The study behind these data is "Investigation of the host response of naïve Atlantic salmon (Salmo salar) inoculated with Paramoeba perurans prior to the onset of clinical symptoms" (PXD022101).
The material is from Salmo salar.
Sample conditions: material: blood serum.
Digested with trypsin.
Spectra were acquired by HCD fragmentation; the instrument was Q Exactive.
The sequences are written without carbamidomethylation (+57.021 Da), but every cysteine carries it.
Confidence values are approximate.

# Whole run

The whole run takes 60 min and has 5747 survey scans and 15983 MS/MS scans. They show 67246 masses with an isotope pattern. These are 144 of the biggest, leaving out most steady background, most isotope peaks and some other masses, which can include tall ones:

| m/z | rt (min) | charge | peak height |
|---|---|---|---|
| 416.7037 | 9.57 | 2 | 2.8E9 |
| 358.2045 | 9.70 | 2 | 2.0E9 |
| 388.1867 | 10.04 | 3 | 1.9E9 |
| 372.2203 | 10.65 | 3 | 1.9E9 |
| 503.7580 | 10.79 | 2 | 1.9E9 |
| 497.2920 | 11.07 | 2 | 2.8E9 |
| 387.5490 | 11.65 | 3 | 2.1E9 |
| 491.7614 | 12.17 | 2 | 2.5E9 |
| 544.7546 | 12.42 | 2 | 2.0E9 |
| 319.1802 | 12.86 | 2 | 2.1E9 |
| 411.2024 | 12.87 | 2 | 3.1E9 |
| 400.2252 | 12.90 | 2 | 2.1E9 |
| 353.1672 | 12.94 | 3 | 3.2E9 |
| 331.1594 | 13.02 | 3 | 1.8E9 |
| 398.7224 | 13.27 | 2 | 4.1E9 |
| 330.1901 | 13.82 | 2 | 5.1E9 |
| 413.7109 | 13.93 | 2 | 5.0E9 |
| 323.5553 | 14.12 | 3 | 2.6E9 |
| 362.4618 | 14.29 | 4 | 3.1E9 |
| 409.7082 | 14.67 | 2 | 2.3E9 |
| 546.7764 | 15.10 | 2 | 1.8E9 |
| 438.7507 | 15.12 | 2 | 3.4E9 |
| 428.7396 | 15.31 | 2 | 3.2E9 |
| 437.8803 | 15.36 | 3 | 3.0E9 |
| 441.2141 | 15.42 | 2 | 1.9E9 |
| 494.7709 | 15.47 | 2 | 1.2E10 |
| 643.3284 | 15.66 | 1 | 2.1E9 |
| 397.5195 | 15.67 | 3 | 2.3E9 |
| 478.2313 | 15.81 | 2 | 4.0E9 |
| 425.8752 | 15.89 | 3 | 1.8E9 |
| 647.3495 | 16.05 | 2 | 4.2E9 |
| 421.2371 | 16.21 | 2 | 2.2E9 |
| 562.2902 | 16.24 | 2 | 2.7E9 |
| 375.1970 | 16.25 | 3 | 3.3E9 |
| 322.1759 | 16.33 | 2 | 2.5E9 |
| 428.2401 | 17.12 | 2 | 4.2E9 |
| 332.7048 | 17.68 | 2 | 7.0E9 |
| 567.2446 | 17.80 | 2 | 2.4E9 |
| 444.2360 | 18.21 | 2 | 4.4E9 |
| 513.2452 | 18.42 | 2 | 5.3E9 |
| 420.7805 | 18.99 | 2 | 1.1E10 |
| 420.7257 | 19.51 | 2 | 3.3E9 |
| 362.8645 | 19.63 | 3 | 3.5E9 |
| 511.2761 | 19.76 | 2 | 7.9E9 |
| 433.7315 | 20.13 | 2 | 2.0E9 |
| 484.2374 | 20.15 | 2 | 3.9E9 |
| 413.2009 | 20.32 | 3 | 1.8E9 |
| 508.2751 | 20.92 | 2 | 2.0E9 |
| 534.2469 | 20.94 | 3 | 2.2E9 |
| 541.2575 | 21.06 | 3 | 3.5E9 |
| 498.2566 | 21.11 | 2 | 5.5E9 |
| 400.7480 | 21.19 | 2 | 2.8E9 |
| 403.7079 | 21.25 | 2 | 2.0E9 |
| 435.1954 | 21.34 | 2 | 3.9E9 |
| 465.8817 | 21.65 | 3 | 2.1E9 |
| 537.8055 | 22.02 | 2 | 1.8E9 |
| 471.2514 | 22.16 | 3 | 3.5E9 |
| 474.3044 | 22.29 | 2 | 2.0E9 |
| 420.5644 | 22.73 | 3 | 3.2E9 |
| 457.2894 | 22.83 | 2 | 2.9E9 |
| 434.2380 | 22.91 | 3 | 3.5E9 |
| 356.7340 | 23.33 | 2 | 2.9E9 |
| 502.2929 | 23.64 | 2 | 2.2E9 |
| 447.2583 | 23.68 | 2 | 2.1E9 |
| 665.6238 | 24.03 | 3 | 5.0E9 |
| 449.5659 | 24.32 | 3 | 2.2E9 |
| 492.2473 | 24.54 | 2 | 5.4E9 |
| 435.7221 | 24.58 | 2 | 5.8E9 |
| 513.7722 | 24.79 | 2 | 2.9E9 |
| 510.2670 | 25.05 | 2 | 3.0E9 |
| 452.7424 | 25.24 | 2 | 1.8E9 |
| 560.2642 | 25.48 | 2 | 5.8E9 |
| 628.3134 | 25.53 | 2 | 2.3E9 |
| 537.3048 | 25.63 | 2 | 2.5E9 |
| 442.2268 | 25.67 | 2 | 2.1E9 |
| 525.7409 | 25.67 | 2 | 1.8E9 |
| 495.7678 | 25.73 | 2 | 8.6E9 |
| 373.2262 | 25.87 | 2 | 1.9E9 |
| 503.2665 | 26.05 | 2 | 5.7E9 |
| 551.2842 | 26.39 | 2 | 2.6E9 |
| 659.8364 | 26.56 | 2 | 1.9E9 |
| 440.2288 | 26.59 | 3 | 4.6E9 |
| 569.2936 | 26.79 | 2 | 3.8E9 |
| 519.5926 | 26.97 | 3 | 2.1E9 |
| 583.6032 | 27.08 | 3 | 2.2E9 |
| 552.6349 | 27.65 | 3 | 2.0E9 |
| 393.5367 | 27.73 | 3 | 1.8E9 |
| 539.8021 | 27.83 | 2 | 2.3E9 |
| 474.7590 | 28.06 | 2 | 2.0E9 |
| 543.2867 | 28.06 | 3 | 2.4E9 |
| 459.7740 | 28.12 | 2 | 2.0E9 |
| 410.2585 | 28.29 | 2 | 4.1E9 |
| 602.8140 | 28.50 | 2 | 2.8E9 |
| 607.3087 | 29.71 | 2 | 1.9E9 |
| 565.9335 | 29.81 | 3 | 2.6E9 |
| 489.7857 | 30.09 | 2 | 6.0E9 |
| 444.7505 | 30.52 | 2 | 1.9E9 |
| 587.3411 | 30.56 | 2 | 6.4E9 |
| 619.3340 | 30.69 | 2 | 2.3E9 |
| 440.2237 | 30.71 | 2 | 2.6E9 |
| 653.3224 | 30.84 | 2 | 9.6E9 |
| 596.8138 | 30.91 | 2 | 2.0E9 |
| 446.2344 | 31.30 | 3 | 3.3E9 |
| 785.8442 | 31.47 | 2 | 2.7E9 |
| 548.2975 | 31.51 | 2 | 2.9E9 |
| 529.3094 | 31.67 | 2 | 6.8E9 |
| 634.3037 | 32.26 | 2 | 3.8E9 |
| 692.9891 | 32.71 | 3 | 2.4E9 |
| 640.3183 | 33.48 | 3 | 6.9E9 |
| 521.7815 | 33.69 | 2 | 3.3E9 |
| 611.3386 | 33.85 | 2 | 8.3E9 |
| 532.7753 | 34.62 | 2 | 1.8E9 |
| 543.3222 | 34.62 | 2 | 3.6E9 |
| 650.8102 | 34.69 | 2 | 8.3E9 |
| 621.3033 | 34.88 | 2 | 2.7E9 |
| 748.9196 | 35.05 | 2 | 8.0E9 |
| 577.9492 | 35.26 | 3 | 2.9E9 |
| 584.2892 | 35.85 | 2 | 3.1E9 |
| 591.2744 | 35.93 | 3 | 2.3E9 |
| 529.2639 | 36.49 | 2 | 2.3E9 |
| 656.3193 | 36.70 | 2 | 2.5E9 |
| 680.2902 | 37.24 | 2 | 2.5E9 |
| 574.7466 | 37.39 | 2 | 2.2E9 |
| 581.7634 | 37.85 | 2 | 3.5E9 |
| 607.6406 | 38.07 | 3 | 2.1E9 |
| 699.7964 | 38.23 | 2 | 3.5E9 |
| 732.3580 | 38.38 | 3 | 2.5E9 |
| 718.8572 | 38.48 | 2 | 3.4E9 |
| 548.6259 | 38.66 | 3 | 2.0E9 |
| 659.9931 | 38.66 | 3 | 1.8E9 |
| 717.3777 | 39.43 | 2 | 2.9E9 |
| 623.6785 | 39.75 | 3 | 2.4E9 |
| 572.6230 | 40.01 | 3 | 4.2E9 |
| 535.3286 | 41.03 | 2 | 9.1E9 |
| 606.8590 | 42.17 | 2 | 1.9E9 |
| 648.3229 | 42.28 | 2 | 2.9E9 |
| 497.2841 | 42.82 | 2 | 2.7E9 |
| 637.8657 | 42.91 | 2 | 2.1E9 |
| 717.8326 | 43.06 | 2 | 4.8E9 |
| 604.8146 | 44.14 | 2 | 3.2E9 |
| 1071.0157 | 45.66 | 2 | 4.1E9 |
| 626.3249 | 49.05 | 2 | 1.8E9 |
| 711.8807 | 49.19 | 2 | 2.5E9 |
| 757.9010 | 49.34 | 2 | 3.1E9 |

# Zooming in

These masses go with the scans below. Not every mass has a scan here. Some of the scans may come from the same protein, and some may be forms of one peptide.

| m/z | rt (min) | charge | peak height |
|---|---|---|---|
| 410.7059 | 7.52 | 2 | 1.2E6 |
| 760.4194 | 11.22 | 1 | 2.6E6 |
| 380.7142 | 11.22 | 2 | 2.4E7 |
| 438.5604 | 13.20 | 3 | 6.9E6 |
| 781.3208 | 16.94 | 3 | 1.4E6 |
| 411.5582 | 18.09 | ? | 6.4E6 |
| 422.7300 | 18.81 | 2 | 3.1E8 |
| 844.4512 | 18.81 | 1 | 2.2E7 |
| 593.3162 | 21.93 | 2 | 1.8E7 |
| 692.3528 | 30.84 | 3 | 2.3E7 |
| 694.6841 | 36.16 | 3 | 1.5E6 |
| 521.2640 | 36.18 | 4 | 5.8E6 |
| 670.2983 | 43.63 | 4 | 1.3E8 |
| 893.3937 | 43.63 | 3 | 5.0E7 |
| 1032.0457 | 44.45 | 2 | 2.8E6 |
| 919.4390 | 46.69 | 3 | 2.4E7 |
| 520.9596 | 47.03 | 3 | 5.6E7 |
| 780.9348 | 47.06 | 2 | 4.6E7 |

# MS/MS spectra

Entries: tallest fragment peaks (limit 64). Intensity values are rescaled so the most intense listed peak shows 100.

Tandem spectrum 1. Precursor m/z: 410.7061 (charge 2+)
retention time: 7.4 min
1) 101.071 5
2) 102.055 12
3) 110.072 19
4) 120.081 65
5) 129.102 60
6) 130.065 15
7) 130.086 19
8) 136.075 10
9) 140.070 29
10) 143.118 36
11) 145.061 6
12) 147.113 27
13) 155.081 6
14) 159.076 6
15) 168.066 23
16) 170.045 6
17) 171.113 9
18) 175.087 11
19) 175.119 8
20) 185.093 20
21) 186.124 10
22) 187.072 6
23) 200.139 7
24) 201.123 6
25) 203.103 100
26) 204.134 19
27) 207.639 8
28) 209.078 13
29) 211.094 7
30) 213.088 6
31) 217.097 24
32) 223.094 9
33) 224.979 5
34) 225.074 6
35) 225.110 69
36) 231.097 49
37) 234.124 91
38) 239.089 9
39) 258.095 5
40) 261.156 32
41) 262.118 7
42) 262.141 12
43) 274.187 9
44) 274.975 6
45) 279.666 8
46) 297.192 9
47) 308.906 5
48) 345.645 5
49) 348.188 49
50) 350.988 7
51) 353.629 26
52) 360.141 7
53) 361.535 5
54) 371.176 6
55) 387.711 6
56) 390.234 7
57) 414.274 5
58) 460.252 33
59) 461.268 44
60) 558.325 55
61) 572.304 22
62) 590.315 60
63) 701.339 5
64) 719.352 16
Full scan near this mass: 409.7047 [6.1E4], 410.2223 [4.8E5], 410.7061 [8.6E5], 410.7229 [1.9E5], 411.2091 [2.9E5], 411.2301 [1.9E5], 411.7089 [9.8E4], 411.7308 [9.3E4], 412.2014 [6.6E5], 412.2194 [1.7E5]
Top candidate: TEELSGGK (prob. 99%)
Source protein: Complement C5 isoform X1 (c5, A0A1S3PRG9)
Fragment annotation: E immonium = 102.06 | y1-H2O = 129.10 | y1-NH3 = 130.09 | y1 = 147.11 | y2-H2O = 186.12 | a2 = 203.10 | y2 = 204.13 | b2-H2O = 213.09 | b2 = 231.10 | y3 = 261.16 | y4 = 348.19 | b3 = 360.14 | y5 = 461.27 | y6-H2O = 572.30 | y6 = 590.32 | y7 = 719.35

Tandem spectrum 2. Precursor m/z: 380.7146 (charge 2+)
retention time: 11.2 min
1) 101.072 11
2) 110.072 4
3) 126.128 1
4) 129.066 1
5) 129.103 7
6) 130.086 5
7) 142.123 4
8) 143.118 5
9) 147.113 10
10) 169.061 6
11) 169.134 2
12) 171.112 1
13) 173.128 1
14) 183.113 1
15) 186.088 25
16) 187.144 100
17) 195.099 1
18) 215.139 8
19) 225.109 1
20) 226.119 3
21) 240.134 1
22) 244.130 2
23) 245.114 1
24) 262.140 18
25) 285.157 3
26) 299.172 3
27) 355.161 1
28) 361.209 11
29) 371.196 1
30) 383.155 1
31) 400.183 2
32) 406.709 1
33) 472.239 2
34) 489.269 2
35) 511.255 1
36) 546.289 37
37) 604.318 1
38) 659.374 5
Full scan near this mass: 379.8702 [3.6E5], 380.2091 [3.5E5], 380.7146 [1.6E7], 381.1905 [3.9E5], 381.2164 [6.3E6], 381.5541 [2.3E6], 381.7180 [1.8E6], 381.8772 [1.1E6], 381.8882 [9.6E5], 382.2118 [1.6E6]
Top candidate: TLGQVDK (prob. 99%)
Source protein: Complement C5 isoform X1 (c5, A0A1S3PRG9)
Fragment annotation: Q immonium = 101.07 | y1-H2O = 129.10 | y1-NH3 = 130.09 | internal LG-CO = 143.12 | y1 = 147.11 | internal LG = 171.11 | internal GQ = 186.09 | a2 = 187.14 | b2 = 215.14 | y2-H2O = 244.13 | y2-NH3 = 245.11 | y2 = 262.14 | internal GQV = 285.16 | internal LGQ = 299.17 | y3 = 361.21 | internal GQVD = 400.18 | y4-NH3 = 472.24 | y4 = 489.27 | y5 = 546.29 | y6 = 659.37

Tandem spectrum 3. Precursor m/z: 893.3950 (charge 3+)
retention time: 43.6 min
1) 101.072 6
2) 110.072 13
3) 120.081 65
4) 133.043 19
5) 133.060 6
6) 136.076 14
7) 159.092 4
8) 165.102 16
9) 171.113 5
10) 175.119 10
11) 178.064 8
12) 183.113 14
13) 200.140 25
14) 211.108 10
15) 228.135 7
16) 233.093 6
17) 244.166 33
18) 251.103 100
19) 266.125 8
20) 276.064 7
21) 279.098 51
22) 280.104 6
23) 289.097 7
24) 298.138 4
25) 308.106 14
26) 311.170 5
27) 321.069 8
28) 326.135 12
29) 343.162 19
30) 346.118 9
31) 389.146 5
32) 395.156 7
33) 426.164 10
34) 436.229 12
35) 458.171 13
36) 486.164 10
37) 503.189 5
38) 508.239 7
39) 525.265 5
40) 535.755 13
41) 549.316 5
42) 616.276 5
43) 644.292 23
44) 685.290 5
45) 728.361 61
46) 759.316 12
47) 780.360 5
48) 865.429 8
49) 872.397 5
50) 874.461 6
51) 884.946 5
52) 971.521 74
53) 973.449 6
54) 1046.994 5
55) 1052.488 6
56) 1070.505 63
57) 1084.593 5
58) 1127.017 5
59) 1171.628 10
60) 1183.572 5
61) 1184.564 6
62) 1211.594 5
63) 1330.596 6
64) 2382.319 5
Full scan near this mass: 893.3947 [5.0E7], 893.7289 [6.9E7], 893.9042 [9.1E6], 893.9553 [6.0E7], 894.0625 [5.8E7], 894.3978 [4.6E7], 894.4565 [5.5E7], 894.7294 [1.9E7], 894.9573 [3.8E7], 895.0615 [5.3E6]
Top candidate: DYFCCWQGLHQIPTLDTCAHR (prob. 99%)
Source protein: Complement C5 isoform X1 (c5, A0A1S3PRG9)
Fragment annotation: Q immonium = 101.07 | H immonium = 110.07 | F immonium = 120.08 | C(cam) immonium = 133.04 | Y immonium = 136.08 | W immonium = 159.09 | internal GL = 171.11 | y1 = 175.12 | a2 = 251.10 | internal HQ = 266.13 | b2 = 279.10 | internal FC = 308.11 | internal CC = 321.07 | b3 = 426.16 | internal QGLH = 436.23 | y9^2 = 535.76 | y5 = 644.29 | y6 = 759.32 | y15-NH3^2 = 865.43 | y7 = 872.40 | y8 = 973.45 | y17^2 = 1046.99 | y9-H2O = 1052.49 | y9 = 1070.51 | y18^2 = 1127.02 | y10 = 1183.57
Likely interfering peptide: QVDCLSLPPATFVDPK (2+), giving b2 = 228.14 | y2 = 244.17 | b3 = 343.16 | b4 = 503.19 | b5 = 616.28 | y8 = 874.46 | y9 = 971.52 | y11 = 1171.63

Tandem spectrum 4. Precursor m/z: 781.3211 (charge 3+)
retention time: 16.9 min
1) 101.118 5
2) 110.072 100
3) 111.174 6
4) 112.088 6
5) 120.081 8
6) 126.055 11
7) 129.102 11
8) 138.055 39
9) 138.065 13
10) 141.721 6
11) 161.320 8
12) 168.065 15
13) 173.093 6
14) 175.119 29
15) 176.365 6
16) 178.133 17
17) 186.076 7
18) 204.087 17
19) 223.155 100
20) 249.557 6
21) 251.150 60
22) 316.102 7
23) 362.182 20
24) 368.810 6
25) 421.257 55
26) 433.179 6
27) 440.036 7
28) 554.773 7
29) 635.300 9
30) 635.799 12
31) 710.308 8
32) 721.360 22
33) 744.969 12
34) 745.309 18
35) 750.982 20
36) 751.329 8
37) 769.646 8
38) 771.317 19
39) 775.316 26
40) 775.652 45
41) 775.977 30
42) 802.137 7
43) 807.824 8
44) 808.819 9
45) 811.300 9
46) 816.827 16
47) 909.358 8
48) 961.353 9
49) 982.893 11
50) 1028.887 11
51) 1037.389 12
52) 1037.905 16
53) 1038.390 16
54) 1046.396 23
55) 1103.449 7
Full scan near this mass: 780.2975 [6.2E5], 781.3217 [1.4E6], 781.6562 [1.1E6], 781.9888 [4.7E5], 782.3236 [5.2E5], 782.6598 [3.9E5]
Top candidate: HIEQSDQGCGGGGGKDNADVFR with a calcium ion in place of two protons (+37.947 Da) (unlocalised) (prob. 40%)
Source protein: Complement C5 isoform X1 (c5, A0A1S3PRG9), if the peptide is right
Fragment annotation: H immonium = 110.07 | R-NH3 immonium = 112.09 | F immonium = 120.08 | y1 = 175.12 | a2 = 223.16 | b2 = 251.15 | b3-H2O = 362.18 | y3 = 421.26 | b6 = 710.31 | y6 = 721.36 | parent-H2O^3 = 775.32 | parent-NH3^3 = 775.65 | y16-H2O^2 = 807.82 | b16^2 = 811.30 | y16^2 = 816.83 | b19^2 = 961.35 | y20-H2O^2 = 1037.39 | b9-NH3 = 1038.39 | y20^2 = 1046.40

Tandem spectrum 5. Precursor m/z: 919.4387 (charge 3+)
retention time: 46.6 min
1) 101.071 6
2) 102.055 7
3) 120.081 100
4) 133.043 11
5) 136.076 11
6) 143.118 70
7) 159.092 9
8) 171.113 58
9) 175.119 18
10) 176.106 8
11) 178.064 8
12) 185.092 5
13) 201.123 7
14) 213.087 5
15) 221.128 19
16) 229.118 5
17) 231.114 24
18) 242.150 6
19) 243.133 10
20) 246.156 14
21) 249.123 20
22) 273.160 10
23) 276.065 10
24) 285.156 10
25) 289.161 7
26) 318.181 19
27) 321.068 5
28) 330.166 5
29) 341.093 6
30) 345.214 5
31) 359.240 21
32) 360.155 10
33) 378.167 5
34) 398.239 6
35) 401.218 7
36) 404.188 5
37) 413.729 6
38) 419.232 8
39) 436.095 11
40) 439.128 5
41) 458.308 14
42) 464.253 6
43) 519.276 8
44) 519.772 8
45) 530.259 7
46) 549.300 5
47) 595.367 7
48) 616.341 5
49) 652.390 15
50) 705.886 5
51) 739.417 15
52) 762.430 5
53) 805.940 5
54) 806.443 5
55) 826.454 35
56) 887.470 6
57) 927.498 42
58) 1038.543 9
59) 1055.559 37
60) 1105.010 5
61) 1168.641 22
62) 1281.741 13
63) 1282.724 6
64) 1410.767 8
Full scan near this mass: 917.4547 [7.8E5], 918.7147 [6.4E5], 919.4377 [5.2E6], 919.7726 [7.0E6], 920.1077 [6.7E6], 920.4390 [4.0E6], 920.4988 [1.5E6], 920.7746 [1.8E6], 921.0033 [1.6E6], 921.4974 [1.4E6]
Top candidate: AVFTECCDYSLELLQTSSGHVLAR (prob. 99%)
Source protein: Complement C5 isoform X1 (c5, A0A1S3PRG9)
Fragment annotation: Q immonium = 101.07 | E immonium = 102.06 | F immonium = 120.08 | C(cam) immonium = 133.04 | Y immonium = 136.08 | a2 = 143.12 | b2 = 171.11 | y1 = 175.12 | internal SL = 201.12 | internal FT-CO = 221.13 | internal FT-H2O = 231.11 | internal LQ = 242.15 | internal LE = 243.13 | y2 = 246.16 | internal FT = 249.12 | internal CD = 276.07 | b3 = 318.18 | internal CC = 321.07 | internal SLE = 330.17 | y3 = 359.24 | internal FTE-H2O = 360.16 | internal FTE = 378.17 | b4-H2O = 401.22 | y8^2 = 413.73 | b4 = 419.23 | internal CCD = 436.10 | internal CDY = 439.13 | y4 = 458.31 | y9^2 = 464.25 | y10-H2O^2 = 519.28 | y10-NH3^2 = 519.77 | b5-H2O = 530.26 | y5 = 595.37 | y6 = 652.39 | y13^2 = 705.89 | y7 = 739.42 | y14^2 = 762.43 | y15^2 = 805.94 | y15^2 M+1 = 806.44 | y8 = 826.45 | y16^2 = 887.47 | y9 = 927.50 | y10 = 1055.56 | y11 = 1168.64 | y13 = 1410.77

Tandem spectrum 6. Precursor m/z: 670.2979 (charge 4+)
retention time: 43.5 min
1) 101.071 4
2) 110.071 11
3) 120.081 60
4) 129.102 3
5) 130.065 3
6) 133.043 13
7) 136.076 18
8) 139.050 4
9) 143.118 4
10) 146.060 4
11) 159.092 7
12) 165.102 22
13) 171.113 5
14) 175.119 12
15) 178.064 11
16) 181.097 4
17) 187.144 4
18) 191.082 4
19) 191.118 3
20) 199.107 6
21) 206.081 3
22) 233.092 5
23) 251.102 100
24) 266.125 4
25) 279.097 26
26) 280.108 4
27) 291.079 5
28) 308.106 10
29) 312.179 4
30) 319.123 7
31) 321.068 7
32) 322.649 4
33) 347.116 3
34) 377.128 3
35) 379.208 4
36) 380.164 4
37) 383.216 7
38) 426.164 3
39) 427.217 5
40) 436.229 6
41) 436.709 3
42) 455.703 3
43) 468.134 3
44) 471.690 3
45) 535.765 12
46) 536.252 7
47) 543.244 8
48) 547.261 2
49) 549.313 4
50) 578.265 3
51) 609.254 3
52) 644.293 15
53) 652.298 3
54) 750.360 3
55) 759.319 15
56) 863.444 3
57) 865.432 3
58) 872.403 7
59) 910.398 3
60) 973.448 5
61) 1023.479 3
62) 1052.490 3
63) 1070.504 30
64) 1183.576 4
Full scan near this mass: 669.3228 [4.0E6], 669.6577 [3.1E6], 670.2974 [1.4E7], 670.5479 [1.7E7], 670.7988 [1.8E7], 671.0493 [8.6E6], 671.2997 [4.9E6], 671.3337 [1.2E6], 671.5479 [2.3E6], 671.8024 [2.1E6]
Same neutral mass as scan 3, at another charge and at about the same time. Recurring here: scan 3's b3, y1, y5, y6, y7, y8, y9 and y10.
Top candidate: DYFCCWQGLHQIPTLDTCAHR (prob. 99%)
Source protein: Complement C5 isoform X1 (c5, A0A1S3PRG9)
Fragment annotation: Q immonium = 101.07 | H immonium = 110.07 | F immonium = 120.08 | C(cam) immonium = 133.04 | Y immonium = 136.08 | internal GL-CO = 143.12 | W immonium = 159.09 | internal GL = 171.11 | y1 = 175.12 | internal PT-H2O = 181.10 | internal PT = 199.11 | a2 = 251.10 | internal HQ = 266.13 | b2 = 279.10 | internal FC = 308.11 | y2 = 312.18 | internal CW-CO = 319.12 | internal CC = 321.07 | y5^2 = 322.65 | internal CW = 347.12 | internal LHQ = 379.21 | y6^2 = 380.16 | y3 = 383.22 | b3 = 426.16 | internal PTLD = 427.22 | internal QGLH = 436.23 | y7^2 = 436.71 | internal FCC = 468.13 | y4 = 543.24 | y5 = 644.29 | y6 = 759.32 | y15-NH3^2 = 865.43 | y7 = 872.40 | y8 = 973.45 | y9-H2O = 1052.49 | y9 = 1070.50 | y10 = 1183.58

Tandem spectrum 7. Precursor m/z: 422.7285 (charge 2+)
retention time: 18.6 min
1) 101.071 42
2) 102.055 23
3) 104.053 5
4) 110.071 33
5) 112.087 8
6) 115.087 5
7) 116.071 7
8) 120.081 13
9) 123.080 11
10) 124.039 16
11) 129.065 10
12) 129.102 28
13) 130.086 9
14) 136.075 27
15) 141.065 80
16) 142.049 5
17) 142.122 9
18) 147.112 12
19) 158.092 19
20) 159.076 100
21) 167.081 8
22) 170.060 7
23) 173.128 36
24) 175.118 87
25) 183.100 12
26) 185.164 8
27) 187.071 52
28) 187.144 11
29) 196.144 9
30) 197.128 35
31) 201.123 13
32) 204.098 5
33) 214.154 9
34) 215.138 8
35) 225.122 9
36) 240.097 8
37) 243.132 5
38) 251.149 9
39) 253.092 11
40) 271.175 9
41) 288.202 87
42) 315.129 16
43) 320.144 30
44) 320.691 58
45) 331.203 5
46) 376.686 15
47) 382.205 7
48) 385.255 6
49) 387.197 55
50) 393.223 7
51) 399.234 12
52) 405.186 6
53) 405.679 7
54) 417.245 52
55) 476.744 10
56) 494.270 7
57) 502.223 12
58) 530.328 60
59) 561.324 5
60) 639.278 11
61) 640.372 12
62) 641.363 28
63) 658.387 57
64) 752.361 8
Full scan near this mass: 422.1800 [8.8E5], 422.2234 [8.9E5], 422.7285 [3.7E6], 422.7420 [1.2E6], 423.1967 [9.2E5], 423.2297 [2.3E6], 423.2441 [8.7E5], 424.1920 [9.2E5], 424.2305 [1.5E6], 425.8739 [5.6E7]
Top candidate: GEQIELR (prob. 95%)
Source protein: Complement C5 isoform X1 (c5, A0A1S3PRG9)
Fragment annotation: Q immonium = 101.07 | E immonium = 102.06 | R-NH3 immonium = 112.09 | y1-NH3 = 158.09 | a2 = 159.08 | y1 = 175.12 | b2 = 187.07 | internal IE-CO = 215.14 | internal IE-H2O = 225.12 | internal IE = 243.13 | y2-NH3 = 271.18 | y2 = 288.20 | b3 = 315.13 | y5-H2O^2 = 320.69 | y3-H2O = 399.23 | y3 = 417.25 | y4 = 530.33 | y5-H2O = 640.37 | y5-NH3 = 641.36 | y5 = 658.39

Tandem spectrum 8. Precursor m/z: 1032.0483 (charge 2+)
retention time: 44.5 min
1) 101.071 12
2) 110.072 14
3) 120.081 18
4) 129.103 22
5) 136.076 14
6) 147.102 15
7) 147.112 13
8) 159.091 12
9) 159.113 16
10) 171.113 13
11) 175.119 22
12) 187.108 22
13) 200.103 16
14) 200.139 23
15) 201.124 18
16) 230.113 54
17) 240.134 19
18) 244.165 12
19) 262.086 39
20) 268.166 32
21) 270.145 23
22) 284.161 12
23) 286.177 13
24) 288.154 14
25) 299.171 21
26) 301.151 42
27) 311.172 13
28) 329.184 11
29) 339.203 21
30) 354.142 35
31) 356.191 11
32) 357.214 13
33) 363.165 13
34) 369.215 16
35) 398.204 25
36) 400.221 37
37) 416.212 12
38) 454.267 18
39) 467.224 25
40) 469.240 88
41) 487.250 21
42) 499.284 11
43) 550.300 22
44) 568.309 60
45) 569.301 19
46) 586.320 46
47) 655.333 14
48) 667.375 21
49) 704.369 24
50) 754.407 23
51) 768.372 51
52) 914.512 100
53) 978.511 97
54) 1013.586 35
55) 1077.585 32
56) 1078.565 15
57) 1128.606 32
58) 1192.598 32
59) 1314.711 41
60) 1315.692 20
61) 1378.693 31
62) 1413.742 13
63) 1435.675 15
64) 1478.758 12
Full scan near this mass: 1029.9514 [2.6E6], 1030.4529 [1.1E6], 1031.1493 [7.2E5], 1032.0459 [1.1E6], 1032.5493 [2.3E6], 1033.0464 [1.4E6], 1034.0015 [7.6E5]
Top candidate: VSVTQAVSVDVPLPYSM(+15.99)VR (prob. 99%)
Source protein: Complement C5 isoform X1 (c5, A0A1S3PRG9)
Fragment annotation: Q immonium = 101.07 | Y immonium = 136.08 | a2 = 159.11 | y1 = 175.12 | b2 = 187.11 | b3-H2O = 268.17 | internal SVT-H2O = 270.15 | b3 = 286.18 | internal SVT = 288.15 | internal QAV = 299.17 | internal TQA = 301.15 | internal VTQ-H2O = 311.17 | internal VTQ = 329.18 | internal AVSV = 357.21 | b4-H2O = 369.22 | internal VTQA = 400.22 | internal SVTQ = 416.21 | b6-H2O = 568.31 | b6-NH3 = 569.30 | b6 = 586.32 | b7-H2O = 667.38 | y6-CH4SO = 704.37 | b8-H2O = 754.41 | y6 = 768.37 | y8-CH4SO = 914.51 | y8 = 978.51 | y9 = 1077.59 | y10-CH4SO = 1128.61 | y10 = 1192.60 | y12-CH4SO = 1314.71 | y12 = 1378.69

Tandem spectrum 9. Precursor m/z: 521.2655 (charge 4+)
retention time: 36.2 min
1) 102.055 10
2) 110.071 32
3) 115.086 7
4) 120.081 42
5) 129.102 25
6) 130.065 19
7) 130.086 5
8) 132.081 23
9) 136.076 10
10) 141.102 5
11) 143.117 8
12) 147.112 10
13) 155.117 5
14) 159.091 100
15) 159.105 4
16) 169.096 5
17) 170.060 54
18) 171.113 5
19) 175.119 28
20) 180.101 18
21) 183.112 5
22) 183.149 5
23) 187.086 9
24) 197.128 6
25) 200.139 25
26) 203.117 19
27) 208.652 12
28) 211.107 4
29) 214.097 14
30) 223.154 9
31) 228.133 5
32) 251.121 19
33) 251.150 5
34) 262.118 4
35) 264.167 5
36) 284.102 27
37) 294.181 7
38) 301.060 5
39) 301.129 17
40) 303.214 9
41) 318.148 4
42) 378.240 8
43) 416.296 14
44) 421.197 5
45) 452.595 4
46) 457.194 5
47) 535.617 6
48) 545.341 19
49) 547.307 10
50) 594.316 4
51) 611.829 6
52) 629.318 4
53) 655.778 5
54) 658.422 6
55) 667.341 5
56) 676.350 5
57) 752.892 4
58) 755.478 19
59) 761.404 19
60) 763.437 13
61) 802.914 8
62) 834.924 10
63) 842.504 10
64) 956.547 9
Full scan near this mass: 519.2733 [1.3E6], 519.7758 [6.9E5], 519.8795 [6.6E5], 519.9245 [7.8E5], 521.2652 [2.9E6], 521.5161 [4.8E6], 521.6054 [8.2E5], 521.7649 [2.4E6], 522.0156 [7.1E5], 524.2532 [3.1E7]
Top candidate: WNIM(+15.99)GLEEHNSPLELKR (prob. 99%)
Source protein: Complement C5 isoform X1 (c5, A0A1S3PRG9)
Fragment annotation: E immonium = 102.06 | H immonium = 110.07 | internal GL-CO = 143.12 | W immonium = 159.09 | internal GL = 171.11 | y1 = 175.12 | y3-NH3^2 = 200.14 | y3^2 = 208.65 | internal NI = 228.13 | y4-H2O^2 = 264.17 | b2-NH3 = 284.10 | b2 = 301.13 | y2 = 303.21 | internal IM(+15.99)G = 318.15 | y6^2 = 378.24 | y3 = 416.30 | y4 = 545.34 | y9^2 = 547.31 | y10^2 = 611.83 | b11-NH3^2 = 655.78 | y5 = 658.42 | y11-H2O^2 = 667.34 | y11^2 = 676.35 | y13-NH3^2 = 752.89 | y6 = 755.48 | y13^2 = 761.40 | y14^2 = 834.92 | y7 = 842.50 | y8 = 956.55

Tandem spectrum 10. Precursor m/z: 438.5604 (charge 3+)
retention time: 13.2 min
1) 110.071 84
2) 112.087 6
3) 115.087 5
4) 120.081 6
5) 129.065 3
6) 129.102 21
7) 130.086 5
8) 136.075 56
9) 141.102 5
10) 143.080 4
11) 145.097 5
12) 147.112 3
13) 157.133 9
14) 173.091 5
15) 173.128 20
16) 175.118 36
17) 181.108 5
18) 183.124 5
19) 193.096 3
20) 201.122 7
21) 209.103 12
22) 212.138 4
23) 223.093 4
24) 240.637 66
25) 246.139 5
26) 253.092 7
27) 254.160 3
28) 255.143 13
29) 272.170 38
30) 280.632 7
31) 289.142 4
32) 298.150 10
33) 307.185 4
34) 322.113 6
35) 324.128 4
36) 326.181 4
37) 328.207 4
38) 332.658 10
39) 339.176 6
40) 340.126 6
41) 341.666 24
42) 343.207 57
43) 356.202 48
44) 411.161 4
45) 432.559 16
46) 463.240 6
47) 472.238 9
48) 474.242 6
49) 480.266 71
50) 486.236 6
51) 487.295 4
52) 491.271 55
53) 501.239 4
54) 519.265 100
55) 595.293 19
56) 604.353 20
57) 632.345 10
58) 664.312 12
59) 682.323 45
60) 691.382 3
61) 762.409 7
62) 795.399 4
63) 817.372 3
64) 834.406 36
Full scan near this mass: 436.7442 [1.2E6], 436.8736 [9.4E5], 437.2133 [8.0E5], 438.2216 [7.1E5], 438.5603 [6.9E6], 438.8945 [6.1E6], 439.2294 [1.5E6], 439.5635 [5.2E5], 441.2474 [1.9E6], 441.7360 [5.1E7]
Top candidate: RAAGYISDHAPR (prob. 99%)
Source protein: Complement C5 isoform X1 (c5, A0A1S3PRG9)
Fragment annotation: H immonium = 110.07 | R-NH3 immonium = 112.09 | internal AA-CO = 115.09 | internal AG = 129.07 | Y immonium = 136.08 | internal AA = 143.08 | internal IS-CO = 173.13 | y1 = 175.12 | internal HA-CO = 181.11 | internal IS = 201.12 | internal HA = 209.10 | y4^2 = 240.64 | internal DH = 253.09 | y2-H2O = 254.16 | y2-NH3 = 255.14 | y2 = 272.17 | y5-H2O^2 = 289.14 | y5^2 = 298.15 | internal SDH-H2O = 322.11 | internal DHA = 324.13 | y3-NH3 = 326.18 | a4 = 328.21 | y6-H2O^2 = 332.66 | b4-NH3 = 339.18 | internal SDH = 340.13 | y6^2 = 341.67 | y3 = 343.21 | b4 = 356.20 | internal SDHA = 411.16 | parent-H2O^3 = 432.56 | y4-NH3 = 463.24 | y4 = 480.27 | b9^2 = 486.24 | a5 = 491.27 | b5 = 519.27 | y5 = 595.29 | a6 = 604.35 | b6 = 632.35 | y6-H2O = 664.31 | y6 = 682.32 | b8 = 834.41

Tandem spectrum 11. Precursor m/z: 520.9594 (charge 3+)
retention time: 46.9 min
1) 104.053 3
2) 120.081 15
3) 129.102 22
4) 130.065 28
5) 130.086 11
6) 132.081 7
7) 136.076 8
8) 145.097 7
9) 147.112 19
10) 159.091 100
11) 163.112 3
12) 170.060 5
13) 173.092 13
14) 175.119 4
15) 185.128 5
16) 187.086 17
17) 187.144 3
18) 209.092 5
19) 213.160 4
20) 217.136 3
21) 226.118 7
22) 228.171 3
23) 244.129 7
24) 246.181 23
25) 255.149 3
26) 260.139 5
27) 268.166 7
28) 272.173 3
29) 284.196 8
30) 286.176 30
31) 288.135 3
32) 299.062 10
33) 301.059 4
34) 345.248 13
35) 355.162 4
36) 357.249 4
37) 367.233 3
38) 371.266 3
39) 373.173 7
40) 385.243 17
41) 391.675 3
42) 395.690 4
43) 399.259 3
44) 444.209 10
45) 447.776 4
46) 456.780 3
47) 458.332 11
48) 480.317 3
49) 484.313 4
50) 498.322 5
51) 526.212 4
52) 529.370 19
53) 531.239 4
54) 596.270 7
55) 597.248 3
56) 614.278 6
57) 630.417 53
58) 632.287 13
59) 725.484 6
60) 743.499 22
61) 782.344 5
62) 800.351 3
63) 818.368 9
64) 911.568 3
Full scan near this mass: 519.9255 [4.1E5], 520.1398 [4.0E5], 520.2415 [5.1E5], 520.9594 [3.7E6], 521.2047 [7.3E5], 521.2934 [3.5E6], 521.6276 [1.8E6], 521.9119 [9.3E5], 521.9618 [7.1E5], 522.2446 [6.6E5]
Top candidate: DKEASTWLTALVVK (prob. 99%)
Source protein: Complement C5 isoform X1 (c5, A0A1S3PRG9)
Fragment annotation: y1-H2O = 129.10 | y1-NH3 = 130.09 | internal TA-CO = 145.10 | y1 = 147.11 | W immonium = 159.09 | internal TA = 173.09 | internal AL = 185.13 | b3^2 = 187.09 | internal LV = 213.16 | b2-H2O = 226.12 | y2-H2O = 228.17 | b2 = 244.13 | y2 = 246.18 | internal TW-CO = 260.14 | internal LTA-H2O = 268.17 | internal ALV = 284.20 | internal LTA = 286.18 | internal TW = 288.14 | y3 = 345.25 | b3-H2O = 355.16 | b3 = 373.17 | internal TALV = 385.24 | internal LTAL = 399.26 | b4 = 444.21 | y8-NH3^2 = 456.78 | y4 = 458.33 | y5 = 529.37 | b5 = 531.24 | b6-H2O = 614.28 | y6 = 630.42 | b6 = 632.29 | y7-H2O = 725.48 | y7 = 743.50 | b7-H2O = 800.35 | b7 = 818.37 | y8-H2O = 911.57

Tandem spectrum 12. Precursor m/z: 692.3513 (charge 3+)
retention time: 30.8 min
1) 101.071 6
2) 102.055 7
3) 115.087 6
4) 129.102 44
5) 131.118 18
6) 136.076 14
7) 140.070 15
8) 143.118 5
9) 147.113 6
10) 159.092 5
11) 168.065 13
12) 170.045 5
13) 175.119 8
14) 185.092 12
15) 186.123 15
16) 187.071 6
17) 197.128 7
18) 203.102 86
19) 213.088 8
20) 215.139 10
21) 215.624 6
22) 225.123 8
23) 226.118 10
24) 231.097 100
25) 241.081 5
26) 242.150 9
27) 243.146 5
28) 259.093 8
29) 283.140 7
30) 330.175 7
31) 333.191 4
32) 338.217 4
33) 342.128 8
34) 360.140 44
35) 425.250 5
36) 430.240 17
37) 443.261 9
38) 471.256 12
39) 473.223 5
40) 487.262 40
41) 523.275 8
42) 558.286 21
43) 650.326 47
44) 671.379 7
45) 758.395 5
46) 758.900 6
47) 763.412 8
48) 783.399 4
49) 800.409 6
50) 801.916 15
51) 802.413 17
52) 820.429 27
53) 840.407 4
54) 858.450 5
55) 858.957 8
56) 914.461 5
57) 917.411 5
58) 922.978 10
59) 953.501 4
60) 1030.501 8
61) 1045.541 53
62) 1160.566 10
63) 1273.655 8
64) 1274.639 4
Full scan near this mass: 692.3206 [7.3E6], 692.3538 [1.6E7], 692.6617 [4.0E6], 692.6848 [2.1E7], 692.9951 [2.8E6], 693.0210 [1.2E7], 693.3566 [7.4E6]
Top candidate: TEELSGGKLDPQGLYGPASR (prob. 99%)
Source protein: Complement C5 isoform X1 (c5, A0A1S3PRG9)
Fragment annotation: Q immonium = 101.07 | E immonium = 102.06 | Y immonium = 136.08 | y1 = 175.12 | internal GK = 186.12 | a2 = 203.10 | b2-H2O = 213.09 | y4^2 = 215.62 | internal PQ = 226.12 | b2 = 231.10 | internal EE-H2O = 241.08 | internal GGK = 243.15 | internal EE = 259.09 | internal PQG = 283.14 | internal SGGK = 330.18 | y3 = 333.19 | b3-H2O = 342.13 | b3 = 360.14 | y4 = 430.24 | b4 = 473.22 | y5 = 487.26 | y10^2 = 523.28 | y6 = 650.33 | y15^2 = 758.40 | y15^2 M+1 = 758.90 | y7 = 763.41 | y16^2 = 801.92 | y8-H2O = 802.41 | y8 = 820.43 | y17^2 = 858.45 | y17^2 M+1 = 858.96 | y18-NH3^2 = 914.46 | y18^2 = 922.98 | b10 = 1030.50 | y10 = 1045.54 | y11 = 1160.57 | y12 = 1273.66

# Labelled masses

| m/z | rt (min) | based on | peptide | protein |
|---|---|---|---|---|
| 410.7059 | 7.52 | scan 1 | TEELSGGK | Complement C5 isoform X1 (A0A1S3PRG9) |
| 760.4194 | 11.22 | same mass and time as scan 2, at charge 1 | TLGQVDK | Complement C5 isoform X1 (A0A1S3PRG9) |
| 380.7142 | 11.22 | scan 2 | TLGQVDK | Complement C5 isoform X1 (A0A1S3PRG9) |
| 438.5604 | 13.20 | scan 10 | RAAGYISDHAPR | Complement C5 isoform X1 (A0A1S3PRG9) |
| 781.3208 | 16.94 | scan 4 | HIEQSDQGCGGGGGKDNADVFR plus a calcium ion in place of two protons (+37.947 Da), site not determined (only a guess) | Complement C5 isoform X1 (A0A1S3PRG9), if the peptide is right |
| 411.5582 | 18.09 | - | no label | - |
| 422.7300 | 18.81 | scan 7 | GEQIELR | Complement C5 isoform X1 (A0A1S3PRG9) |
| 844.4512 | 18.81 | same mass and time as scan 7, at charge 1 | GEQIELR | Complement C5 isoform X1 (A0A1S3PRG9) |
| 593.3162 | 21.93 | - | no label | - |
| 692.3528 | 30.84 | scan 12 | TEELSGGKLDPQGLYGPASR | Complement C5 isoform X1 (A0A1S3PRG9) |
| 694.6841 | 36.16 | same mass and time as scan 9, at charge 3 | WNIM(+15.99)GLEEHNSPLELKR | Complement C5 isoform X1 (A0A1S3PRG9) |
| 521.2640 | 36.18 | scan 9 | WNIM(+15.99)GLEEHNSPLELKR | Complement C5 isoform X1 (A0A1S3PRG9) |
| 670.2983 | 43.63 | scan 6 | DYFCCWQGLHQIPTLDTCAHR | Complement C5 isoform X1 (A0A1S3PRG9) |
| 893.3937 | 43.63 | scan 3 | DYFCCWQGLHQIPTLDTCAHR | Complement C5 isoform X1 (A0A1S3PRG9) |
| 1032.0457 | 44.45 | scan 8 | VSVTQAVSVDVPLPYSM(+15.99)VR | Complement C5 isoform X1 (A0A1S3PRG9) |
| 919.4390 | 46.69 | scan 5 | AVFTECCDYSLELLQTSSGHVLAR | Complement C5 isoform X1 (A0A1S3PRG9) |
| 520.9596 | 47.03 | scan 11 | DKEASTWLTALVVK | Complement C5 isoform X1 (A0A1S3PRG9) |
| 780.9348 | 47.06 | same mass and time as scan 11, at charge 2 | DKEASTWLTALVVK | Complement C5 isoform X1 (A0A1S3PRG9) |

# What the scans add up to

- Scans 1, 2, 3, 5, 6, 7, 8, 9, 10, 11 and 12: 10 peptides of Complement C5 isoform X1 (c5, A0A1S3PRG9). These scans cover residues 698-718, 735-758, 829-854, 951-970, 1046-1062, 1087-1107 and 1185-1196 of its 1692 residues. Scan 4 may belong here too.